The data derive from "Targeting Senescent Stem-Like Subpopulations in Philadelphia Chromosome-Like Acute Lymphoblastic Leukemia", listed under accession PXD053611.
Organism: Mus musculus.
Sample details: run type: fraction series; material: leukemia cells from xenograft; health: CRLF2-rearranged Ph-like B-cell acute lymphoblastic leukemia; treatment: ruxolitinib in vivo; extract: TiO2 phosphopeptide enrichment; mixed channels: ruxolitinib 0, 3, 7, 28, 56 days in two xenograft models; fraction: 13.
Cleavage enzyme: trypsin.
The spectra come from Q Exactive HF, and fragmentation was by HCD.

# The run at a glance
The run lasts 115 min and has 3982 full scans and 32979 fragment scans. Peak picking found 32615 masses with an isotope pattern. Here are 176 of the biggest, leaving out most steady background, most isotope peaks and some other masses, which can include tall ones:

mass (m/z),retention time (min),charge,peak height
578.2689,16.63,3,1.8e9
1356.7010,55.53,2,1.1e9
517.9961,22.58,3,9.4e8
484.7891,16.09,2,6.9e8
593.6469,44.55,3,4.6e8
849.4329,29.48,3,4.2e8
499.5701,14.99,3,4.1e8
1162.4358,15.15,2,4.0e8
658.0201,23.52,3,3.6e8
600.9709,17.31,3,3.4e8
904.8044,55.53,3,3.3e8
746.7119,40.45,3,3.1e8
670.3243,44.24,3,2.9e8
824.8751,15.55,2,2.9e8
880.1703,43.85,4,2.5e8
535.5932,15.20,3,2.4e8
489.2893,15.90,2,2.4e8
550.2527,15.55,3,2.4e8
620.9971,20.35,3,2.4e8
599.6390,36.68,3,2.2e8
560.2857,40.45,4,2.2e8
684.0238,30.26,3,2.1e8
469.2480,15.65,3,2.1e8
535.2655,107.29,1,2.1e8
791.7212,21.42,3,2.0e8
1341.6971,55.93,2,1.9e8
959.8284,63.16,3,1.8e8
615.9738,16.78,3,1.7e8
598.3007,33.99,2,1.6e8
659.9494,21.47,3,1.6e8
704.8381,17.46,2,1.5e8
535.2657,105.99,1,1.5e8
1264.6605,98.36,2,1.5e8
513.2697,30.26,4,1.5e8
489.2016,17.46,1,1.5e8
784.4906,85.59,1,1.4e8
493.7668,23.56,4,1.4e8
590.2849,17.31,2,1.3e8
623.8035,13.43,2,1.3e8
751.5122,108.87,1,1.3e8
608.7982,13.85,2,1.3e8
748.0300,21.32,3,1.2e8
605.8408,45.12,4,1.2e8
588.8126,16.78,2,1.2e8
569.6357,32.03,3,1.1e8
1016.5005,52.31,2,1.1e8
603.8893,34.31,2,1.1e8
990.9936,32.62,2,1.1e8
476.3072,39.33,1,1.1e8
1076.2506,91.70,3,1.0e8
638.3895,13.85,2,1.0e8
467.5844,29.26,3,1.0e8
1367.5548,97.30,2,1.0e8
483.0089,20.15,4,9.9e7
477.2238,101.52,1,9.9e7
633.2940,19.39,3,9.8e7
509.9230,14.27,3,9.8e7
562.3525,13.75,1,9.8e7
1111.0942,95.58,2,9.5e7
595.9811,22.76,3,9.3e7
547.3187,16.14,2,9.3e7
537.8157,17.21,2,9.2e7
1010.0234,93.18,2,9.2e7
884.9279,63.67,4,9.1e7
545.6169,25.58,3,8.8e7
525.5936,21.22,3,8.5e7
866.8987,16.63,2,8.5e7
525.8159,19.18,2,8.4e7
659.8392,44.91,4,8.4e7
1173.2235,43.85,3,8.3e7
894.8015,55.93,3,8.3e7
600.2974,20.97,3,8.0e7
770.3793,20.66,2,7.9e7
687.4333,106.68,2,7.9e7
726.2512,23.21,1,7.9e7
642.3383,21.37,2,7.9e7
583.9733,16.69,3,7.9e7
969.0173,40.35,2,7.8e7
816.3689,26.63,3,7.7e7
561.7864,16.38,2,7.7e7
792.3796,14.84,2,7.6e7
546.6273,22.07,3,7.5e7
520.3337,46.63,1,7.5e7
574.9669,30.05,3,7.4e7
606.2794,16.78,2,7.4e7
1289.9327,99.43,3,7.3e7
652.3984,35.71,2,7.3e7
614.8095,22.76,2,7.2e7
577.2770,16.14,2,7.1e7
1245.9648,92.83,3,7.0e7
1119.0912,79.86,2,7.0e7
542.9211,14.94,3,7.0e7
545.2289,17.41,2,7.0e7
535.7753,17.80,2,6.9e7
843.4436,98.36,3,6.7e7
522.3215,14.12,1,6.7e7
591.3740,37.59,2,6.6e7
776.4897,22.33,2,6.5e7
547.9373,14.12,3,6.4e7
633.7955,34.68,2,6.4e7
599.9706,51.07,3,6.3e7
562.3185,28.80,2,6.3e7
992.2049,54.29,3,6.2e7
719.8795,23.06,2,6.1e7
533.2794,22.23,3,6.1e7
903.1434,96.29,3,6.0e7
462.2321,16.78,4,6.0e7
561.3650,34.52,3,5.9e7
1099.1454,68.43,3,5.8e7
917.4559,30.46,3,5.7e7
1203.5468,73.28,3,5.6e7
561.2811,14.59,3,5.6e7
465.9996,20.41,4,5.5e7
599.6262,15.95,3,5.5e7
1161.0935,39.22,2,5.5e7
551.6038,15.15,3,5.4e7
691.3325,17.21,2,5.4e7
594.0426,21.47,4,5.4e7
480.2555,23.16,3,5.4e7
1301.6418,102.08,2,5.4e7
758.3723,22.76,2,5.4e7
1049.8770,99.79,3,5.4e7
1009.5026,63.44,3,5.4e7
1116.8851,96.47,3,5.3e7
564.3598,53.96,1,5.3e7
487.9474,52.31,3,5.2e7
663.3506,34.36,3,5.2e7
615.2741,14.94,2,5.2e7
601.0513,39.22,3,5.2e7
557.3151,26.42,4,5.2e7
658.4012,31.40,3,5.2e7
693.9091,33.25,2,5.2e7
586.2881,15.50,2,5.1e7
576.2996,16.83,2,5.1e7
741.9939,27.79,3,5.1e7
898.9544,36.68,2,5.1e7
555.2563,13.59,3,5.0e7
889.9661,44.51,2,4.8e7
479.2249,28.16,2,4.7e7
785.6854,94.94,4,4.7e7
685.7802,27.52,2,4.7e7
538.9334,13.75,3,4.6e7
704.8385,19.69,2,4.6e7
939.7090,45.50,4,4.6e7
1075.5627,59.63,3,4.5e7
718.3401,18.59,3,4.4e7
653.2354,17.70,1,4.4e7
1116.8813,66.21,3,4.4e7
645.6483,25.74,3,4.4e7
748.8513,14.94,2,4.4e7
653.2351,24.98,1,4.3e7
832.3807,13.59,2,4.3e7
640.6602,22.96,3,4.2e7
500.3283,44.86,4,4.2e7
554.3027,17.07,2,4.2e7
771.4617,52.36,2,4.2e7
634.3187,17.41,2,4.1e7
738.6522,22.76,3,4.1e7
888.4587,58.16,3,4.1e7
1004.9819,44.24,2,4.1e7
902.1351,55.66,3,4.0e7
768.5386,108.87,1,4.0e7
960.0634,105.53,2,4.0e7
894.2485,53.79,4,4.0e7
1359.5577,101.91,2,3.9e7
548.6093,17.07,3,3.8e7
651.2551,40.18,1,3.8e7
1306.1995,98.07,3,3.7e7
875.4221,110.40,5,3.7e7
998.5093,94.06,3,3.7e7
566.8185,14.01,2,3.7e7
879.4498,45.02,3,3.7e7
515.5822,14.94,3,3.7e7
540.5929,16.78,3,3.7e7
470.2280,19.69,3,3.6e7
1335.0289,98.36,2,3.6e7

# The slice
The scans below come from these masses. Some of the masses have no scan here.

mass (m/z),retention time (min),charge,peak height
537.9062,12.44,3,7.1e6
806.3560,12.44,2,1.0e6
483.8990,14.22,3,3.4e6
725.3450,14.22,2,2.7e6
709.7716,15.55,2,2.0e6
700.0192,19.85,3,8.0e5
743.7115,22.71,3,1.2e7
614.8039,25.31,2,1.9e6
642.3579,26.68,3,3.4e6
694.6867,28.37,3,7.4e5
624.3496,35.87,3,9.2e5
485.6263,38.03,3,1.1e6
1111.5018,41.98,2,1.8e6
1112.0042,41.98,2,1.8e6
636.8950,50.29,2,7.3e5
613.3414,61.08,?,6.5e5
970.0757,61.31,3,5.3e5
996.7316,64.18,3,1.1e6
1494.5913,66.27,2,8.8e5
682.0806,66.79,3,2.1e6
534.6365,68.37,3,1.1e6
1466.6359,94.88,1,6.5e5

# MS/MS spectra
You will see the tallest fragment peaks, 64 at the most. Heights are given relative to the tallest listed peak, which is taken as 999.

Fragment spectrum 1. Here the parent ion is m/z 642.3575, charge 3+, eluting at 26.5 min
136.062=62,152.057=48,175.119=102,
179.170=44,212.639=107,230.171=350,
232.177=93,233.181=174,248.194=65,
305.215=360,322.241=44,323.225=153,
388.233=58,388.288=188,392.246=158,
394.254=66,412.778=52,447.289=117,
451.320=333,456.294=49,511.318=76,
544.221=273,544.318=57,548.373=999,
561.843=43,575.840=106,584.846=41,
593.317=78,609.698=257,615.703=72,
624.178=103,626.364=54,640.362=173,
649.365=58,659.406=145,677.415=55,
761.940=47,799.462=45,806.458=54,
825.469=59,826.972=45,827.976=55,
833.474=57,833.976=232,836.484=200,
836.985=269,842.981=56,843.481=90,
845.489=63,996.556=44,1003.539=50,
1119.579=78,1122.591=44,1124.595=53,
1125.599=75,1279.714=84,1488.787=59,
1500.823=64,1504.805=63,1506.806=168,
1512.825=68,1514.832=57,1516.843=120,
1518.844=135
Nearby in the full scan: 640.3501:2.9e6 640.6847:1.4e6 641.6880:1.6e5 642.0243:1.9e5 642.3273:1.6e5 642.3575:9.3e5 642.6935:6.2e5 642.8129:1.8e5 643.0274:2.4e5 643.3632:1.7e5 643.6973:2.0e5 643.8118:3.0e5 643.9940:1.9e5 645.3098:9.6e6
Top hit: [+304.2071]-SK[+304.2071]S[+79.9663]QEEPK[+304.2071], confident
What each peak is:
548.373  y2
305.215  intact tag
451.320  y1
609.698  precursor-H3PO4+++
640.362  b6-H3PO4++
392.246  b1
659.406  y3-H2O
447.289  b3-H3PO4++
575.840  b5-H3PO4++
1279.714  b6-H3PO4
511.318  b4-H3PO4++
677.415  y3
806.458  y4
412.778  b2++
1003.539  y6-H3PO4

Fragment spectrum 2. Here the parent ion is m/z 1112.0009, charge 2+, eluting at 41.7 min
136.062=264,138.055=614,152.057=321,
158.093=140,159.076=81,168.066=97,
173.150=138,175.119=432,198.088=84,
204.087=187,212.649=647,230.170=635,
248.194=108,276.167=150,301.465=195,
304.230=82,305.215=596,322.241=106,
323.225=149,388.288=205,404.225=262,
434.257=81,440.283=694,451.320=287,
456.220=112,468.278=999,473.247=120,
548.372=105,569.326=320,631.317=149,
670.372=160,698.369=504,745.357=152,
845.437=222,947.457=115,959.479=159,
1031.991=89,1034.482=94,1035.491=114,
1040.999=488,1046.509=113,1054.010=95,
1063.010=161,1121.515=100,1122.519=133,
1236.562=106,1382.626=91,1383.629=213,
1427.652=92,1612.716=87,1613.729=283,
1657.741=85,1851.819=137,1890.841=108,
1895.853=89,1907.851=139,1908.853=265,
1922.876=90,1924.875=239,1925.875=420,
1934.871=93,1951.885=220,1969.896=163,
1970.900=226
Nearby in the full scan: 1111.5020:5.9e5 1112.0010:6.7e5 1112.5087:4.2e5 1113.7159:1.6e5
Top hit: [+304.2071]-YTEFNSSTTGTGTS[+79.9663]QTR with an M+1 precursor, fairly confident
What each peak is:
468.278  b1
440.283  a1
305.215  intact tag
698.369  b3
175.119  y1
569.326  b2
404.225  y3
845.437  b4
670.372  a3
959.479  b5
276.167  y2
631.317  y6-H3PO4
158.093  y1-NH3
473.247  y4-H3PO4
1046.509  b6

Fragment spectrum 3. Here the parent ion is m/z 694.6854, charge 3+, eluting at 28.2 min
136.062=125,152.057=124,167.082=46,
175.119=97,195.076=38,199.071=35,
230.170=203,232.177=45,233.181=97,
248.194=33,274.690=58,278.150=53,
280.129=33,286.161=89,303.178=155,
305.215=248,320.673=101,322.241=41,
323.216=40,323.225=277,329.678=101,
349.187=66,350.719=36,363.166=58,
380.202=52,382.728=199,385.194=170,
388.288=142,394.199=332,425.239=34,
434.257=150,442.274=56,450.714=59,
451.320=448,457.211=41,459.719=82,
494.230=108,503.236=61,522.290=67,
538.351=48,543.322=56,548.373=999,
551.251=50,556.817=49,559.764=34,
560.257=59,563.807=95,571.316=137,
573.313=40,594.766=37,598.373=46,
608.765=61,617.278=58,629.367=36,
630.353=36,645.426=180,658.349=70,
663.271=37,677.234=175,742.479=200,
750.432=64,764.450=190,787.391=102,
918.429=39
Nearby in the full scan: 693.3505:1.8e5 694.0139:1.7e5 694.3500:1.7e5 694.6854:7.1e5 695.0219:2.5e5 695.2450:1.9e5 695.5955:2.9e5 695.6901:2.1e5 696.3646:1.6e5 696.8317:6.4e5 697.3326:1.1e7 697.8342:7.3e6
Top hit: [+304.2071]-EHSEMSNNVSDPK[+304.2071], confident
What each peak is:
548.373  y2
451.320  y1
394.199  b4++
305.215  intact tag
385.194  b4-H2O++
434.257  b1
571.316  b2
494.230  b6-H2O++
787.391  b4
320.673  b3-H2O++
329.678  b3++
286.161  b2++
459.719  b5++
658.349  b3
750.432  y4
608.765  b8-NH3++
503.236  b6++
450.714  b5-H2O++
560.257  b7++
274.690  y2++
617.278  b8++
543.322  a2
551.251  b7-H2O++
918.429  b5
630.353  a3

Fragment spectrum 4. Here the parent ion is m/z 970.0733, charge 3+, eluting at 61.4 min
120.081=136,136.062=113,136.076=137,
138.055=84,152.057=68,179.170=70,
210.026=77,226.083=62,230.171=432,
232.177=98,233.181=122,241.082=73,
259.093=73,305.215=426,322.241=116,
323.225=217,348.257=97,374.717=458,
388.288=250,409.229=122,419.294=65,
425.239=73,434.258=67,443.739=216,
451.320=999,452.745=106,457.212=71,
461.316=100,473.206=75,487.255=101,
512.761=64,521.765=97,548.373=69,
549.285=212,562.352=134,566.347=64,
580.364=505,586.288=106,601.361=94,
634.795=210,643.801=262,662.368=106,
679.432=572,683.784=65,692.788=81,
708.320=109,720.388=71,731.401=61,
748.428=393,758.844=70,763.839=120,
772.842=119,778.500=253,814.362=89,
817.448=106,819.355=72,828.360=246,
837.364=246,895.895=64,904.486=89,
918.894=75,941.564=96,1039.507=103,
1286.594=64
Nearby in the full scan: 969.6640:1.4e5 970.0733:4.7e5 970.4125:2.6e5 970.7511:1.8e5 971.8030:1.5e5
Top hit: [+304.2071]-RTADS[+79.9663]SS[+79.9663]S[+79.9663]EDEEEYVVEK[+304.2071], leaning; else [+304.2071]-RTADSS[+79.9663]S[+79.9663]S[+79.9663]EDEEEYVVEK[+304.2071], doubtful
The fragments leave the site open.
What each peak is under the best match:
451.320  y1
679.432  y3
580.364  y2
374.717  b4++
305.215  intact tag
748.428  b4
778.500  y4
136.076  Imm-Y
562.352  y2-H2O
409.229  b5-H3PO4++
817.448  b5-H3PO4
452.745  b6-H3PO4++
461.316  b1
941.564  y5
904.486  b6-H3PO4
241.082  int EE-H2O
259.093  int EE
731.401  b4-NH3

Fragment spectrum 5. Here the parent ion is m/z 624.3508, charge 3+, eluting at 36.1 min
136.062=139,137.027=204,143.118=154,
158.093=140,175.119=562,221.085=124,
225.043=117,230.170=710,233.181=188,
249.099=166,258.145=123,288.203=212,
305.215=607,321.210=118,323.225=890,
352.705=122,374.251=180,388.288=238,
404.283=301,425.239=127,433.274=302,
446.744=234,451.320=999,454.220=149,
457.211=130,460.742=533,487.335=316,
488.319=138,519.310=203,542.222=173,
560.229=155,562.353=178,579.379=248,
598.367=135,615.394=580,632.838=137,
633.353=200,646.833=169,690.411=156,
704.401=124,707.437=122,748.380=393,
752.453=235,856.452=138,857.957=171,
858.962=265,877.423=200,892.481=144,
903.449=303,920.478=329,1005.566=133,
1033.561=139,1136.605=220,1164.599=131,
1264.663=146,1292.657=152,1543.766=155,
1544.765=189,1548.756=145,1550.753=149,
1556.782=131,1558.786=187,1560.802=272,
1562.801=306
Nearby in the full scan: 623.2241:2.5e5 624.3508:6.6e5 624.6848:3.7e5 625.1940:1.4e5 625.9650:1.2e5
Top hit: [+304.2071]-QRDSEIMQQK[+304.2071], confident
What each peak is:
451.320  y1
305.215  intact tag
460.742  b5++
920.478  b5
903.449  b5-NH3
433.274  b1
579.379  y2
1136.605  a7
562.353  y2-NH3
646.833  b8++
690.411  y3-NH3
1292.657  b8
1264.663  y8-H2O
892.481  a5
1033.561  b6
1005.566  a6
1164.599  b7
704.401  b3
352.705  b3++
707.437  y3

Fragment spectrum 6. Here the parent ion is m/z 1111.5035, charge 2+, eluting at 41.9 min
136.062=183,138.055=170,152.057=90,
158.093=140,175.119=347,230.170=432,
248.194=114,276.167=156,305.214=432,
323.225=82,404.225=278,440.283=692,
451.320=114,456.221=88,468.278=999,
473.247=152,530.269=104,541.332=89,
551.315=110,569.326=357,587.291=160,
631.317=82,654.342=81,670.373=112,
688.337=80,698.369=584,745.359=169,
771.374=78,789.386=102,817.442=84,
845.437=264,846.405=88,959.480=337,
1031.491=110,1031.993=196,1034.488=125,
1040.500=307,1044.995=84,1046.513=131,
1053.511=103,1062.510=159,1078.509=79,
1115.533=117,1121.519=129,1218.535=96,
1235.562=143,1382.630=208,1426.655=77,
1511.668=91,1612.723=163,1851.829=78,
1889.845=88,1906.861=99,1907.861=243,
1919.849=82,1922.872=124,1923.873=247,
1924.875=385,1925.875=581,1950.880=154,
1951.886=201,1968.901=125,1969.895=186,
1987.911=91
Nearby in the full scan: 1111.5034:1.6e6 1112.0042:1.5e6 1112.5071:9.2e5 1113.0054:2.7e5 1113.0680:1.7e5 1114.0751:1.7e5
Top hit: [+304.2071]-YTEFNSSTTGTGTS[+79.9663]QTR, fairly confident
What each peak is:
468.278  b1
440.283  a1
698.369  b3
305.214  intact tag
569.326  b2
175.119  y1
959.480  b5
404.225  y3
845.437  b4
1062.510  precursor-H3PO4++
276.167  y2
473.247  y4-H3PO4
158.093  y1-NH3
1046.513  b6
1115.533  b7-H2O
670.373  a3
551.315  b2-H2O
789.386  y8-H3PO4
541.332  a2
817.442  a4
631.317  y6-H3PO4
1078.509  y11-H3PO4
1426.655  y14-H3PO4

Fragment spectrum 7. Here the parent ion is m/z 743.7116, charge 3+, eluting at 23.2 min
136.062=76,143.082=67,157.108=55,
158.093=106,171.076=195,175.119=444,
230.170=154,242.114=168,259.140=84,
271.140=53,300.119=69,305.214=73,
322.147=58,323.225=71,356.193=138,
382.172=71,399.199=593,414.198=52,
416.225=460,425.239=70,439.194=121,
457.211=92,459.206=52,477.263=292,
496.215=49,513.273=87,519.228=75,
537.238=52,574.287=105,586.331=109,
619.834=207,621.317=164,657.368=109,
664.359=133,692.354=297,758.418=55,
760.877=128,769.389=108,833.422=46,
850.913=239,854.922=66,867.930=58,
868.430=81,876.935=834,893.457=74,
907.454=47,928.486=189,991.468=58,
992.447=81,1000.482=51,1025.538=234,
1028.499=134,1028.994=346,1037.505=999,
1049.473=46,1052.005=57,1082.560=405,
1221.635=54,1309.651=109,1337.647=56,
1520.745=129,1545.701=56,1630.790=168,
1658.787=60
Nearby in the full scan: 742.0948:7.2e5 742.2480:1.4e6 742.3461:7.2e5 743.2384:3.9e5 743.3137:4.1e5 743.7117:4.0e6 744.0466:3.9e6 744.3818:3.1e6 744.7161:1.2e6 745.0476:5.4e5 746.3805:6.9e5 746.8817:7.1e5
Top hit: [+304.2071]-GDSGAP[+15.9949]GERGPP[+15.9949]GTAGIP[+15.9949]GAR, leaning
What each peak is:
876.935  y19++
399.199  y4-NH3
416.225  y4
175.119  y1
1082.560  y12
692.354  b5
477.263  b2
850.913  b16++
1025.538  y11
619.834  y13++
171.076  int P[+15.9949]G
928.486  y10
242.114  int GAP[+15.9949]
621.317  b4
664.359  a5
1520.745  y16-NH3
760.877  y16-NH3++
657.368  y7
586.331  y6
769.389  y16++
158.093  y1-NH3
574.287  b9++
513.273  y11++
868.430  y19-NH3++
305.214  intact tag
300.119  int P[+15.9949]GE
143.082  int P[+15.9949]G-CO
867.930  y19-H2O++
991.468  b8
157.108  y1-H2O
758.418  y8
1221.635  y13-NH3
907.454  b17++
833.422  y18++

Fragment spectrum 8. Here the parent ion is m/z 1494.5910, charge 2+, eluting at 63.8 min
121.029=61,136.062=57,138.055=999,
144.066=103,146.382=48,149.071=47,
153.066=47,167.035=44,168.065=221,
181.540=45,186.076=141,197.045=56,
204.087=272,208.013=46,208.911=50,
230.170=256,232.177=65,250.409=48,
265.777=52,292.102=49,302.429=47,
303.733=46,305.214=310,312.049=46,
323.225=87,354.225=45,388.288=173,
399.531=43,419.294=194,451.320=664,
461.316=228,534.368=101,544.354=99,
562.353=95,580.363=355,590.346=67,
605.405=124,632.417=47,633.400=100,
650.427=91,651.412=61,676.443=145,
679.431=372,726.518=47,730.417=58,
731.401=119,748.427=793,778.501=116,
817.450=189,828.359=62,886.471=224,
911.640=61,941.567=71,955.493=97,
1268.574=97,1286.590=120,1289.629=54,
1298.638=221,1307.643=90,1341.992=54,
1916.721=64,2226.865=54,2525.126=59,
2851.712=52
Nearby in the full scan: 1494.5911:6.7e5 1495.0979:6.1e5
Top hit: [+304.2071]-RTADS[+79.9663]S[+79.9663]S[+79.9663]S[+79.9663]EDEEEYVVEK[+304.2071], leaning
What each peak is:
748.427  b4
451.320  y1
679.431  y3
580.363  y2
305.214  intact tag
461.316  b1
817.450  b5-H3PO4
605.405  a3
731.401  b4-NH3
778.501  y4
534.368  a2
633.400  b3
544.354  b2-H2O
562.353  y2-H2O
941.567  y5
730.417  b4-H2O

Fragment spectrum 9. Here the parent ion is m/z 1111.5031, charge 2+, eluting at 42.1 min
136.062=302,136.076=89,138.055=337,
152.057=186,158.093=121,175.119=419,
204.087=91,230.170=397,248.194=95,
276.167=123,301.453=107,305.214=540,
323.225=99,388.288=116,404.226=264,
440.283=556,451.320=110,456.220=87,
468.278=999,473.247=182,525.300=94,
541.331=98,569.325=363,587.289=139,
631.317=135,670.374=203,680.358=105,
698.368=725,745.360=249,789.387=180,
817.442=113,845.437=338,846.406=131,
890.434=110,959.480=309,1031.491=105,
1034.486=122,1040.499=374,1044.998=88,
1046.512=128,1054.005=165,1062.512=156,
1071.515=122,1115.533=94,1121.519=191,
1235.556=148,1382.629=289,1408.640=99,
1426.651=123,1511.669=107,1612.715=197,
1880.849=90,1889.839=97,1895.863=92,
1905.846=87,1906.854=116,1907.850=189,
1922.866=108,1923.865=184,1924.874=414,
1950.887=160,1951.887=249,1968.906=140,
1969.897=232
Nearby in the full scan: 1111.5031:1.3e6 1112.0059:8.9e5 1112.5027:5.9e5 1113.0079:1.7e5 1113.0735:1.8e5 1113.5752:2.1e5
Same precursor as scan 6 and at about the same time. Shared peaks include that scan's b2, b3, b4, b5, b6, y1, y2 and y3.
Top hit: [+304.2071]-YTEFNSSTTGTGTS[+79.9663]QTR, fairly confident
What each peak is:
468.278  b1
698.368  b3
440.283  a1
305.214  intact tag
175.119  y1
569.325  b2
845.437  b4
959.480  b5
404.226  y3
670.374  a3
473.247  y4-H3PO4
789.387  y8-H3PO4
1062.512  precursor-H3PO4++
631.317  y6-H3PO4
1046.512  b6
276.167  y2
1426.651  y14-H3PO4
158.093  y1-NH3
817.442  a4
890.434  y9-H3PO4
680.358  b3-H2O
541.331  a2
1115.533  b7-H2O
136.076  Imm-Y

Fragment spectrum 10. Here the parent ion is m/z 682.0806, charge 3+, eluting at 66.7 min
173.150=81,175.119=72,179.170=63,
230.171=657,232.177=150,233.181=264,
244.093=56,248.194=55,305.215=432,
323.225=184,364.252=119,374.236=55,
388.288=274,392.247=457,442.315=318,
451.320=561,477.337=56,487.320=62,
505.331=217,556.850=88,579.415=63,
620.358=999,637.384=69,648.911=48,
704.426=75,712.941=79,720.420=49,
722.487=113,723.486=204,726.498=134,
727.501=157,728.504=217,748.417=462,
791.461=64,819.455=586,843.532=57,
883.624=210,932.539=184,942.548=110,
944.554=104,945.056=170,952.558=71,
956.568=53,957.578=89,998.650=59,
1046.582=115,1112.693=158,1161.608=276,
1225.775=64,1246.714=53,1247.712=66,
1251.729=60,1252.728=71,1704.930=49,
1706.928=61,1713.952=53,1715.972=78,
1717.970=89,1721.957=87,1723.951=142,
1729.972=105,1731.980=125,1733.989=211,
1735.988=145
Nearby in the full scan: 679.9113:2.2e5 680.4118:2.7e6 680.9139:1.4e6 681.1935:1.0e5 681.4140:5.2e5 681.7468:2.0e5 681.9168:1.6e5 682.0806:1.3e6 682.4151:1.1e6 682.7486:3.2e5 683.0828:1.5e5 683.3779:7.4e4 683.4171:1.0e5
Top hit: [+304.2071]-SLDQAINDK[+304.2071]K[+304.2071], confident
What each peak is:
620.358  b3
819.455  b5
451.320  y1
748.417  b4
392.247  b1
305.215  intact tag
442.315  y2++
1161.608  b8
505.331  b2
883.624  y2
932.539  b6
1112.693  y4
364.252  a1
1046.582  b7
556.850  y4++
712.941  y7++
704.426  y7-NH3++
1225.775  y5
791.461  a5
487.320  b2-H2O
998.650  y3
244.093  int DQ
477.337  a2
720.420  a4
648.911  y6++

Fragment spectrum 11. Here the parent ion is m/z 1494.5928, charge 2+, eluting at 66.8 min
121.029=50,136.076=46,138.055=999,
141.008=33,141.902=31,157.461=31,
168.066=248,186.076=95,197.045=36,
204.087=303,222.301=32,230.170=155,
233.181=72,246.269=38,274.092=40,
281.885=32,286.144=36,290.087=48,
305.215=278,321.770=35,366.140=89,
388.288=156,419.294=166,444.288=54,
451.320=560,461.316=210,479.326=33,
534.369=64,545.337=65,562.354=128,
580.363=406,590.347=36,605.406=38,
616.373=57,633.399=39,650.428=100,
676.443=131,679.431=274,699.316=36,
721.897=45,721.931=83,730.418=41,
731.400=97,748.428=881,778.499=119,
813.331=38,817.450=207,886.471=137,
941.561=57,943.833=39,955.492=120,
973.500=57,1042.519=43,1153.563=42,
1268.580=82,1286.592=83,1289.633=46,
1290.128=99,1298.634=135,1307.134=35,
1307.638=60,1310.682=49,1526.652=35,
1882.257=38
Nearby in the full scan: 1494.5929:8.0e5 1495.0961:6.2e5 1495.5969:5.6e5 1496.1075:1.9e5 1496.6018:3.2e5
Top hit: [+304.2071]-RTADS[+79.9663]S[+79.9663]S[+79.9663]S[+79.9663]EDEEEYVVEK[+304.2071], leaning
What each peak is:
748.428  b4
451.320  y1
580.363  y2
305.215  intact tag
679.431  y3
461.316  b1
817.450  b5-H3PO4
562.354  y2-H2O
778.499  y4
731.400  b4-NH3
545.337  b2-NH3
534.369  a2
616.373  b3-NH3
941.561  y5
1310.682  y8-H2O
136.076  Imm-Y
730.418  b4-H2O
633.399  b3
605.406  a3

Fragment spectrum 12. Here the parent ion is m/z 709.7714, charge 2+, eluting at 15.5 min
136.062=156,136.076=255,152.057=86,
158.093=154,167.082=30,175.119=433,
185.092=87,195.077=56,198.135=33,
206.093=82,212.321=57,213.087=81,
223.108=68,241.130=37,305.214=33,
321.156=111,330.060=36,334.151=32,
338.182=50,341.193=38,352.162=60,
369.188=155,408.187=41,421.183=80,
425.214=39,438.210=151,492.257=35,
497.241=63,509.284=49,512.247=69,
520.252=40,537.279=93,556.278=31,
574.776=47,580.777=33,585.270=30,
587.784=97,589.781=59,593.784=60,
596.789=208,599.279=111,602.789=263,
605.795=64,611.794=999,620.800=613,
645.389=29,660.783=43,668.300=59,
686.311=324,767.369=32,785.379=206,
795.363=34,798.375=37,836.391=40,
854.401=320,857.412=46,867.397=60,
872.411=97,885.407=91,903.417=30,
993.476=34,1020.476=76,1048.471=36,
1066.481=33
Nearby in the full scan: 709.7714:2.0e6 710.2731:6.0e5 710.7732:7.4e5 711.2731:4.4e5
Top hit: [+42.0106]-S[+79.9663]TRS[+79.9663]VSSSSYR, leaning; else [+42.0106]-ST[+79.9663]RS[+79.9663]VSSSSYR, doubtful
The fragments leave the site open.
What each peak is under the best match:
175.119  y1
686.311  y6
854.401  y8-H3PO4
136.076  Imm-Y
785.379  y7
369.188  b3-H3PO4
158.093  y1-NH3
321.156  y2-NH3
599.279  y5
213.087  b2-H3PO4
512.247  y4
668.300  y6-H2O
338.182  y2
660.783  precursor-H3PO4++
408.187  y3-NH3
425.214  y3
767.369  y7-H2O
556.278  y10-H3PO4++

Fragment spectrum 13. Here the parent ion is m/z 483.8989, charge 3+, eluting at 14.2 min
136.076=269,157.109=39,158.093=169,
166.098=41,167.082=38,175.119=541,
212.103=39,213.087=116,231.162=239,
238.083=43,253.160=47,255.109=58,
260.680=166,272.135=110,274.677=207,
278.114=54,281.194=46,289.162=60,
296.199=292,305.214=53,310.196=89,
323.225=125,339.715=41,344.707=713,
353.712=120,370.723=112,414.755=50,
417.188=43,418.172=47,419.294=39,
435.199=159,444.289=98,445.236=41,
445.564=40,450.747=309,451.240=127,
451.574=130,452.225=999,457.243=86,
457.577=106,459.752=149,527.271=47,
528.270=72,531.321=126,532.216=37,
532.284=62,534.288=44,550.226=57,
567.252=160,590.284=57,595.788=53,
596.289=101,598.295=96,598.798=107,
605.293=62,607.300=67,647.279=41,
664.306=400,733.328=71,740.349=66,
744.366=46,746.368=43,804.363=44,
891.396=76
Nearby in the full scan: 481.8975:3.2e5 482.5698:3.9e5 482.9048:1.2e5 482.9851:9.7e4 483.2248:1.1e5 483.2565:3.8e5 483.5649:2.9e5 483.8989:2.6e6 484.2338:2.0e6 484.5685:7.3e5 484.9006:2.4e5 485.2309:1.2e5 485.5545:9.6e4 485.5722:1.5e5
Top hit: [+304.2071]-RSAS[+79.9663]PDYNR, confident
What each peak is:
452.225  y3
344.707  b4-H3PO4++
175.119  y1
664.306  y5
450.747  b6-H3PO4++
136.076  Imm-Y
231.162  b1++
274.677  b2++
158.093  y1-NH3
567.252  y4
435.199  y3-NH3
451.574  precursor-H3PO4+++ 13C
451.240  precursor-H3PO4+++
531.321  b2-NH3
213.087  int PD
272.135  y2-NH3
310.196  b3++
891.396  y8-H3PO4
733.328  y6-H3PO4
289.162  y2
550.226  y4-NH3
278.114  int YN
305.214  intact tag
804.363  y7-H3PO4
647.279  y5-NH3
157.109  y1-H2O

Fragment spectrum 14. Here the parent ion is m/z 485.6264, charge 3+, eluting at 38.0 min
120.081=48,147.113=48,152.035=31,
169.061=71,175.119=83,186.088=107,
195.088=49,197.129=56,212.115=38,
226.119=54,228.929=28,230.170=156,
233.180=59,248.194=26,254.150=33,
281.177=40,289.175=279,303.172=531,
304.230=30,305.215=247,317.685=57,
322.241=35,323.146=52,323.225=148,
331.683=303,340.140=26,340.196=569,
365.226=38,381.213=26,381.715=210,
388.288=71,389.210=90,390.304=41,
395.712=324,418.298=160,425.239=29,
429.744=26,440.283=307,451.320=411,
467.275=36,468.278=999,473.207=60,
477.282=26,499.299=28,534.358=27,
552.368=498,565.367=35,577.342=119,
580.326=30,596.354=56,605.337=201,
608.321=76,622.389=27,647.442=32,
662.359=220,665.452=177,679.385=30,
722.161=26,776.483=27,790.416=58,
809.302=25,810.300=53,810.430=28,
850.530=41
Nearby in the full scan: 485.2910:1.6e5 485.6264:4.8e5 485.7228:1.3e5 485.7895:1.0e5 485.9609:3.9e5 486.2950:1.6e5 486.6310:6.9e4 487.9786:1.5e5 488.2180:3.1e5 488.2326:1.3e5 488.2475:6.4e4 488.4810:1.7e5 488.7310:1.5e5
Top hit: [+304.2071]-YHGQLTK[+304.2071], confident
What each peak is:
468.278  b1
303.172  b2++
552.368  y2
451.320  y1
395.712  b4++
440.283  a1
331.683  b3++
305.215  intact tag
662.359  b3
605.337  b2
665.452  y3
577.342  a2
186.088  int GQ
790.416  b4
323.146  int HGQ
195.088  int HG
850.530  y5
647.442  y3-H2O
776.483  y4-NH3
534.358  y2-H2O

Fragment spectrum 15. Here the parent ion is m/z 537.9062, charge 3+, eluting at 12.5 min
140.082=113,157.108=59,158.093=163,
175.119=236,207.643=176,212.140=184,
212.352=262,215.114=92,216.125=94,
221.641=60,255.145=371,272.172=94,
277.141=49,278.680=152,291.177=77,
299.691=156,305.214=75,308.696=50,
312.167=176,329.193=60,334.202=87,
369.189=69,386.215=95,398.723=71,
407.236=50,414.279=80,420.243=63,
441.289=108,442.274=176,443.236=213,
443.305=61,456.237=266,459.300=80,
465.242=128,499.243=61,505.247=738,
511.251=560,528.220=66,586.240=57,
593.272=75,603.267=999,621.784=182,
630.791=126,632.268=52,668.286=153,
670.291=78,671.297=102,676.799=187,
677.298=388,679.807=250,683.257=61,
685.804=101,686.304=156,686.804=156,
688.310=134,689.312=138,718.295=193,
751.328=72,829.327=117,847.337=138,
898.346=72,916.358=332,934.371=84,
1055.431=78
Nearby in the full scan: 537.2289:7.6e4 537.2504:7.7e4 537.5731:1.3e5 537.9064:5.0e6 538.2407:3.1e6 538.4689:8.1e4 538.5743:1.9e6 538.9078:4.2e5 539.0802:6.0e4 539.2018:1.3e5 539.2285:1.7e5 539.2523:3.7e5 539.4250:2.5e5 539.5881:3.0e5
Top hit: [+304.2071]-HRS[+79.9663]EDC[+57.0215]GGGPR, confident
What each peak is:
603.267  y6
505.247  precursor-H3PO4+++
255.145  y2-NH3
916.358  y9-H3PO4
456.237  b5-H3PO4++
175.119  y1
443.236  y5
718.295  y7
621.784  b9-H3PO4++
442.274  b1
312.167  y3-NH3
158.093  y1-NH3
299.691  b2++
847.337  y8
829.327  y8-H2O
386.215  y4
272.172  y2
334.202  b3-H3PO4++
414.279  a1
291.177  b2-NH3++
593.272  b8-H3PO4++
305.214  intact tag
398.723  b4-H3PO4++
369.189  y4-NH3
329.193  y3
221.641  b1++
157.108  y1-H2O
586.240  y6-NH3

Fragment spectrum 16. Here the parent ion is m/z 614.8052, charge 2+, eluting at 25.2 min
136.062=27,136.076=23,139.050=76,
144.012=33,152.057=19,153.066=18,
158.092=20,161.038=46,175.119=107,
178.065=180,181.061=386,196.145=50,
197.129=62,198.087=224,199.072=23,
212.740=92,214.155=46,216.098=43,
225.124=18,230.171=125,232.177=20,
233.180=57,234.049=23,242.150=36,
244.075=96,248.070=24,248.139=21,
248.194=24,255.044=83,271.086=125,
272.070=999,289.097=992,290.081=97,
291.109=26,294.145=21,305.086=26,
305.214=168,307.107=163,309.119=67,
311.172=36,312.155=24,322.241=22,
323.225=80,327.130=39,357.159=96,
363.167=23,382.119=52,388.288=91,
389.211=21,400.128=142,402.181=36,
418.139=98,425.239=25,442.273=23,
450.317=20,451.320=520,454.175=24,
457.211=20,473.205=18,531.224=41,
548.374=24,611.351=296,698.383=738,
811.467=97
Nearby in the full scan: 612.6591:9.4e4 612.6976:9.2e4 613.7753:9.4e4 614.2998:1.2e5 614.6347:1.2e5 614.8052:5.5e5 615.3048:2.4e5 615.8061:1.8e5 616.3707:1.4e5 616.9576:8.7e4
Top hit: [+42.0106]-SC[+57.0215]QISC[+57.0215]K[+304.2071], confident
What each peak is:
272.070  b2-H2O
289.097  int C[+57.0215]Q
698.383  y3
451.320  y1
611.351  y2
305.214  intact tag
400.128  b3-H2O
418.139  b3
290.081  b2
811.467  y4
214.155  int QI-CO
531.224  b4
402.181  int C[+57.0215]QI
242.150  int QI
248.070  int SC[+57.0215]

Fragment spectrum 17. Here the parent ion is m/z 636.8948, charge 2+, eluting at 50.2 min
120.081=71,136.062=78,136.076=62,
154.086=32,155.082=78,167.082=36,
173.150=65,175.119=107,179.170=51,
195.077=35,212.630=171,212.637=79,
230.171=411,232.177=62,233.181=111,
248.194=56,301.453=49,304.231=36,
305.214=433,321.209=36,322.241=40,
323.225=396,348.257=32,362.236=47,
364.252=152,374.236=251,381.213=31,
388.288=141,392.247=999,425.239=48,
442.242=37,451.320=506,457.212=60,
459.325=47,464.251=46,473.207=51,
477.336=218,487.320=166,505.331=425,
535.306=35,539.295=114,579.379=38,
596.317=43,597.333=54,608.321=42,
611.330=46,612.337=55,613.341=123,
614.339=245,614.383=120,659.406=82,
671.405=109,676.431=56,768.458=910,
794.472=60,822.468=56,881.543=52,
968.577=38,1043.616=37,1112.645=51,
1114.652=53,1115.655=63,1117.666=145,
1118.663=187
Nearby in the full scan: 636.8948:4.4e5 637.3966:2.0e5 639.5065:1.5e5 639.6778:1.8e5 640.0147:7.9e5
Top hit: [+304.2071]-SLPRRSPR, fairly confident
What each peak is:
392.247  b1
768.458  y6
305.214  intact tag
505.331  b2
477.336  a2
487.320  b2-H2O
364.252  a1
671.405  y5
175.119  y1
881.543  y7

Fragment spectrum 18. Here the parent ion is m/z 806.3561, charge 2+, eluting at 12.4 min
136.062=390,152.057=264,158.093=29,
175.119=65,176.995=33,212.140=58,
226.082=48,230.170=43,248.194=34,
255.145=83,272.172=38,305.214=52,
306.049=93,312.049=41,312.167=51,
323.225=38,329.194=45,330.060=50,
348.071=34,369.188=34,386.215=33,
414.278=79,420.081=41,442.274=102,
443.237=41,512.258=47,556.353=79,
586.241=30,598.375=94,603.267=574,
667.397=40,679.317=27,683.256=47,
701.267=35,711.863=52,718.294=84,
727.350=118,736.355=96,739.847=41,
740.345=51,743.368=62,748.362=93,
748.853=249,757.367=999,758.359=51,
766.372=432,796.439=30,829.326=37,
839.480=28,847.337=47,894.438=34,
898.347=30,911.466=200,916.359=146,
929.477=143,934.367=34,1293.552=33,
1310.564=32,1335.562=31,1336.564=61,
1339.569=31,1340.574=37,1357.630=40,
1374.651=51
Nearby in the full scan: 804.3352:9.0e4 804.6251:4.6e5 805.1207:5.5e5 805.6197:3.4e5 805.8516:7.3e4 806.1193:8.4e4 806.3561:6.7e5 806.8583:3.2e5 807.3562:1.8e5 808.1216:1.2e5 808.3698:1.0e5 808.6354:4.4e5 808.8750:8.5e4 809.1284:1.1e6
The same neutral mass as scan 15, in a different charge state and at about the same time. Shared peaks include scan 15's y1, y2, y3, y4, y5, y6, y7 and y8.
Top hit: [+304.2071]-HRS[+79.9663]EDC[+57.0215]GGGPR, confident
What each peak is:
757.367  precursor-H3PO4++
603.267  y6
911.466  b5-H3PO4
916.359  y9-H3PO4
442.274  b1
598.375  b2
718.294  y7
255.145  y2-NH3
414.278  a1
175.119  y1
305.214  intact tag
312.167  y3-NH3
847.337  y8
329.194  y3
443.237  y5
667.397  b3-H3PO4
272.172  y2
829.326  y8-H2O
701.267  y7-NH3
369.188  y4-NH3
386.215  y4
586.241  y6-NH3
796.439  b4-H3PO4
158.093  y1-NH3

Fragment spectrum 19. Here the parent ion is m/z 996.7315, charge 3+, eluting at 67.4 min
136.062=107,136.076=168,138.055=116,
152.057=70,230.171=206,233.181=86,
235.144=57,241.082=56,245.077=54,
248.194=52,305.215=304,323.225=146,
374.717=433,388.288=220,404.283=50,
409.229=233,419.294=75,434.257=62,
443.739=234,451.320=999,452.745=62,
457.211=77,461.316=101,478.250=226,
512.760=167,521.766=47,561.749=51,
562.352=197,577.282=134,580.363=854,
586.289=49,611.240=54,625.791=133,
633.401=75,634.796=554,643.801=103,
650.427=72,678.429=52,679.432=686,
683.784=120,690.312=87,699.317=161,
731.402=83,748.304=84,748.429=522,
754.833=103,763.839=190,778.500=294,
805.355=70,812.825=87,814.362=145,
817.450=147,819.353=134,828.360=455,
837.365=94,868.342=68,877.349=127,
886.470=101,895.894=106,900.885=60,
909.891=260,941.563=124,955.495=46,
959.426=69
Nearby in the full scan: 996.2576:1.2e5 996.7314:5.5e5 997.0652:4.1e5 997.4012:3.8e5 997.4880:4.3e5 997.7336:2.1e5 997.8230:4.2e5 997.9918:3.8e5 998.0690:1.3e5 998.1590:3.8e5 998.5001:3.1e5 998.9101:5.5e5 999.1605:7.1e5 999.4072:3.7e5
Top hit: [+304.2071]-RTADS[+79.9663]S[+79.9663]S[+79.9663]S[+79.9663]EDEEEYVVEK[+304.2071], leaning; else [+304.2071]-RTADS[+79.9663]SS[+79.9663]S[+79.9663]EDEEEY[+79.9663]VVEK[+304.2071], doubtful
The fragments leave the site open.
What each peak is under the best match:
451.320  y1
580.363  y2
679.432  y3
748.429  b4
374.717  b4++
305.215  intact tag
778.500  y4
409.229  b5-H3PO4++
562.352  y2-H2O
136.076  Imm-Y
817.450  b5-H3PO4
941.563  y5
461.316  b1
731.402  b4-NH3
633.401  b3
245.077  int ED

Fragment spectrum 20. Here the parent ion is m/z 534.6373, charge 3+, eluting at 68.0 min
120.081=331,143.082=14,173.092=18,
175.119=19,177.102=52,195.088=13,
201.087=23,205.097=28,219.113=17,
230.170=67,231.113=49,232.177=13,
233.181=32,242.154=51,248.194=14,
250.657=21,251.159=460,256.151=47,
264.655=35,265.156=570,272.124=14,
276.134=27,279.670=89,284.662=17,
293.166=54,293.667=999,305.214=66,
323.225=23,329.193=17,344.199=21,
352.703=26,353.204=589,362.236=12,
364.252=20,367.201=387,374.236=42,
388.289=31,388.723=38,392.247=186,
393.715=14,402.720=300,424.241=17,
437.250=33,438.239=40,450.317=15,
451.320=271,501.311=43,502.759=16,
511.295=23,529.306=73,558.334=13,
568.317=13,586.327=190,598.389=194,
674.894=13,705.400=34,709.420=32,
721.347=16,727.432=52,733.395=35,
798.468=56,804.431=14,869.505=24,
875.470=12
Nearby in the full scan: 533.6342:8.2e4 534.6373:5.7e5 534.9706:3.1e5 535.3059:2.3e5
Top hit: [+304.2071]-SHGFAAEFK[+304.2071], confident
What each peak is:
293.667  b3++
265.156  b2++
367.201  b4++
120.081  Imm-F
402.720  b5++
451.320  y1
598.389  y2
586.327  b3
392.247  b1
529.306  b2
305.214  intact tag
798.468  y4
727.432  y3
177.102  int GF-CO
256.151  b2-H2O++
501.311  a2
438.239  b6++
733.395  b4
705.400  a4
709.420  y3-H2O
205.097  int GF
276.134  int GFA
869.505  y5
511.295  b2-H2O
201.087  int AE
364.252  a1
173.092  int AE-CO
284.662  b3-H2O++
219.113  int FA
502.759  b7++
272.124  int AAE
804.431  b5
393.715  b5-H2O++
143.082  int AA
568.317  b3-H2O
558.334  a3
195.088  int HG
875.470  b6

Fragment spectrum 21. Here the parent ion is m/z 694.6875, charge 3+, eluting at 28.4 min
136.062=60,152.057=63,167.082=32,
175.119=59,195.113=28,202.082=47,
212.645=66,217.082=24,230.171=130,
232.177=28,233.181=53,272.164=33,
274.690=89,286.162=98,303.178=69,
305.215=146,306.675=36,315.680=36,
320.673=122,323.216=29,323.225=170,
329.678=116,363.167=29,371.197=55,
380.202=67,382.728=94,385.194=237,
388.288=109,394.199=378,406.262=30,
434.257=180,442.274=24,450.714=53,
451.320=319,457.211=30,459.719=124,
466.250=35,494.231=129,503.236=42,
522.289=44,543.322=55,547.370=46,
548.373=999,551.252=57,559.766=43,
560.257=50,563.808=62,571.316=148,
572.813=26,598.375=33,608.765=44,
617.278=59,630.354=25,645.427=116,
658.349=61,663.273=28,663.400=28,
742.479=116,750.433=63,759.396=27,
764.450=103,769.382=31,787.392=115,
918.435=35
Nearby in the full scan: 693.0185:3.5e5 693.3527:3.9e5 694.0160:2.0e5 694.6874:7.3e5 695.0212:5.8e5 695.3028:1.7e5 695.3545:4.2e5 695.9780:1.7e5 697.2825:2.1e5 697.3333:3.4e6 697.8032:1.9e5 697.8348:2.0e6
Same precursor as scan 3 and at about the same time. Shared peaks include scan 3's b5++, b6++, b7++, b8++, y1, y2, y2++ and y4.
Top hit: [+304.2071]-EHSEMSNNVSDPK[+304.2071], confident
What each peak is:
548.373  y2
394.199  b4++
451.320  y1
385.194  b4-H2O++
434.257  b1
571.316  b2
305.215  intact tag
494.231  b6-H2O++
459.719  b5++
320.673  b3-H2O++
329.678  b3++
787.392  b4
286.162  b2++
274.690  y2++
750.433  y4
658.349  b3
617.278  b8++
551.252  b7-H2O++
543.322  a2
450.714  b5-H2O++
560.257  b7++
202.082  int SN
608.765  b8-NH3++
503.236  b6++
918.435  b5
769.382  b4-H2O
406.262  a1
663.400  y3
759.396  a4
630.354  a3
217.082  int SE

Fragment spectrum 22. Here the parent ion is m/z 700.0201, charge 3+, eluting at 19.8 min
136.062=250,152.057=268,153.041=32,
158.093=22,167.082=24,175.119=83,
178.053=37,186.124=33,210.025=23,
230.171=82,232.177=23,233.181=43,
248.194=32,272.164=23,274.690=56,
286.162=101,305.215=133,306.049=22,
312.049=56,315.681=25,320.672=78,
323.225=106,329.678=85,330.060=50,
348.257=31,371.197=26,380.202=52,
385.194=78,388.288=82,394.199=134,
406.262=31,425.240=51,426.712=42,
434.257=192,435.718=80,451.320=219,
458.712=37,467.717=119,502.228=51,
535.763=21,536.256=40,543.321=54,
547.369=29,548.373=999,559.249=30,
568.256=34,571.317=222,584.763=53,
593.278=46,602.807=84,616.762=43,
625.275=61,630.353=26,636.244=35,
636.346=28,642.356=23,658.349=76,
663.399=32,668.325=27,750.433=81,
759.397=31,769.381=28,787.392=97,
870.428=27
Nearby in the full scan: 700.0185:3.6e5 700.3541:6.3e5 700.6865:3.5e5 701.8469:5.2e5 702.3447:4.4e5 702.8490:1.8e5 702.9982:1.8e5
Compared with scan 21, the neutral mass is about 16.00 Da heavier. Recurring here: that scan's b3++, b4, b4++, y1, y2, y2++, y3 and y4. Shifted by that mass, divided by the ion's charge: that scan's b5++ to 467.717, b7++ to 568.256, b8++ to 625.275.
Top hit: [+304.2071]-EHSEM[+15.9949]SNNVSDPK[+304.2071], confident
What each peak is:
548.373  y2
571.317  b2
451.320  y1
434.257  b1
394.199  b4++
305.215  intact tag
467.717  b5++
286.162  b2++
787.392  b4
329.678  b3++
750.433  y4
385.194  b4-H2O++
320.672  b3-H2O++
658.349  b3
625.275  b8++
274.690  y2++
543.321  a2
502.228  b6-H2O++
616.762  b8-NH3++
458.712  b5-H2O++
568.256  b7++
663.399  y3
759.397  a4
406.262  a1
559.249  b7-H2O++
769.381  b4-H2O
870.428  b5-CH4SO
630.353  a3

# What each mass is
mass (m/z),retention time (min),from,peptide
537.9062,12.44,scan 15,[+304.2071]-HRS[+79.9663]EDC[+57.0215]GGGPR
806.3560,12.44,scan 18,[+304.2071]-HRS[+79.9663]EDC[+57.0215]GGGPR
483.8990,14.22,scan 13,[+304.2071]-RSAS[+79.9663]PDYNR
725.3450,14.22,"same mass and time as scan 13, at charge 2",[+304.2071]-RSAS[+79.9663]PDYNR
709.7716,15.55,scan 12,[+42.0106]-S[+79.9663]TRS[+79.9663]VSSSSYR (site uncertain)
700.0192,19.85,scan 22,[+304.2071]-EHSEM[+15.9949]SNNVSDPK[+304.2071]
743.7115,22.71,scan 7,[+304.2071]-GDSGAP[+15.9949]GERGPP[+15.9949]GTAGIP[+15.9949]GAR (uncertain)
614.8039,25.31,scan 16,[+42.0106]-SC[+57.0215]QISC[+57.0215]K[+304.2071]
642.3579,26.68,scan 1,[+304.2071]-SK[+304.2071]S[+79.9663]QEEPK[+304.2071]
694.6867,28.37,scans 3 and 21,[+304.2071]-EHSEMSNNVSDPK[+304.2071]
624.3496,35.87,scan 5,[+304.2071]-QRDSEIMQQK[+304.2071]
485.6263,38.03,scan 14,[+304.2071]-YHGQLTK[+304.2071]
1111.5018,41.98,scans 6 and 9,[+304.2071]-YTEFNSSTTGTGTS[+79.9663]QTR
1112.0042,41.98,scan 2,[+304.2071]-YTEFNSSTTGTGTS[+79.9663]QTR with an M+1 precursor
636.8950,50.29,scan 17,[+304.2071]-SLPRRSPR
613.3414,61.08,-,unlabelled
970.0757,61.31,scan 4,[+304.2071]-RTADS[+79.9663]SS[+79.9663]S[+79.9663]EDEEEYVVEK[+304.2071] (site uncertain)
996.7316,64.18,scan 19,[+304.2071]-RTADS[+79.9663]S[+79.9663]S[+79.9663]S[+79.9663]EDEEEYVVEK[+304.2071] (site uncertain)
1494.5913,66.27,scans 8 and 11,[+304.2071]-RTADS[+79.9663]S[+79.9663]S[+79.9663]S[+79.9663]EDEEEYVVEK[+304.2071] (uncertain)
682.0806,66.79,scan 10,[+304.2071]-SLDQAINDK[+304.2071]K[+304.2071]
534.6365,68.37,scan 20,[+304.2071]-SHGFAAEFK[+304.2071]
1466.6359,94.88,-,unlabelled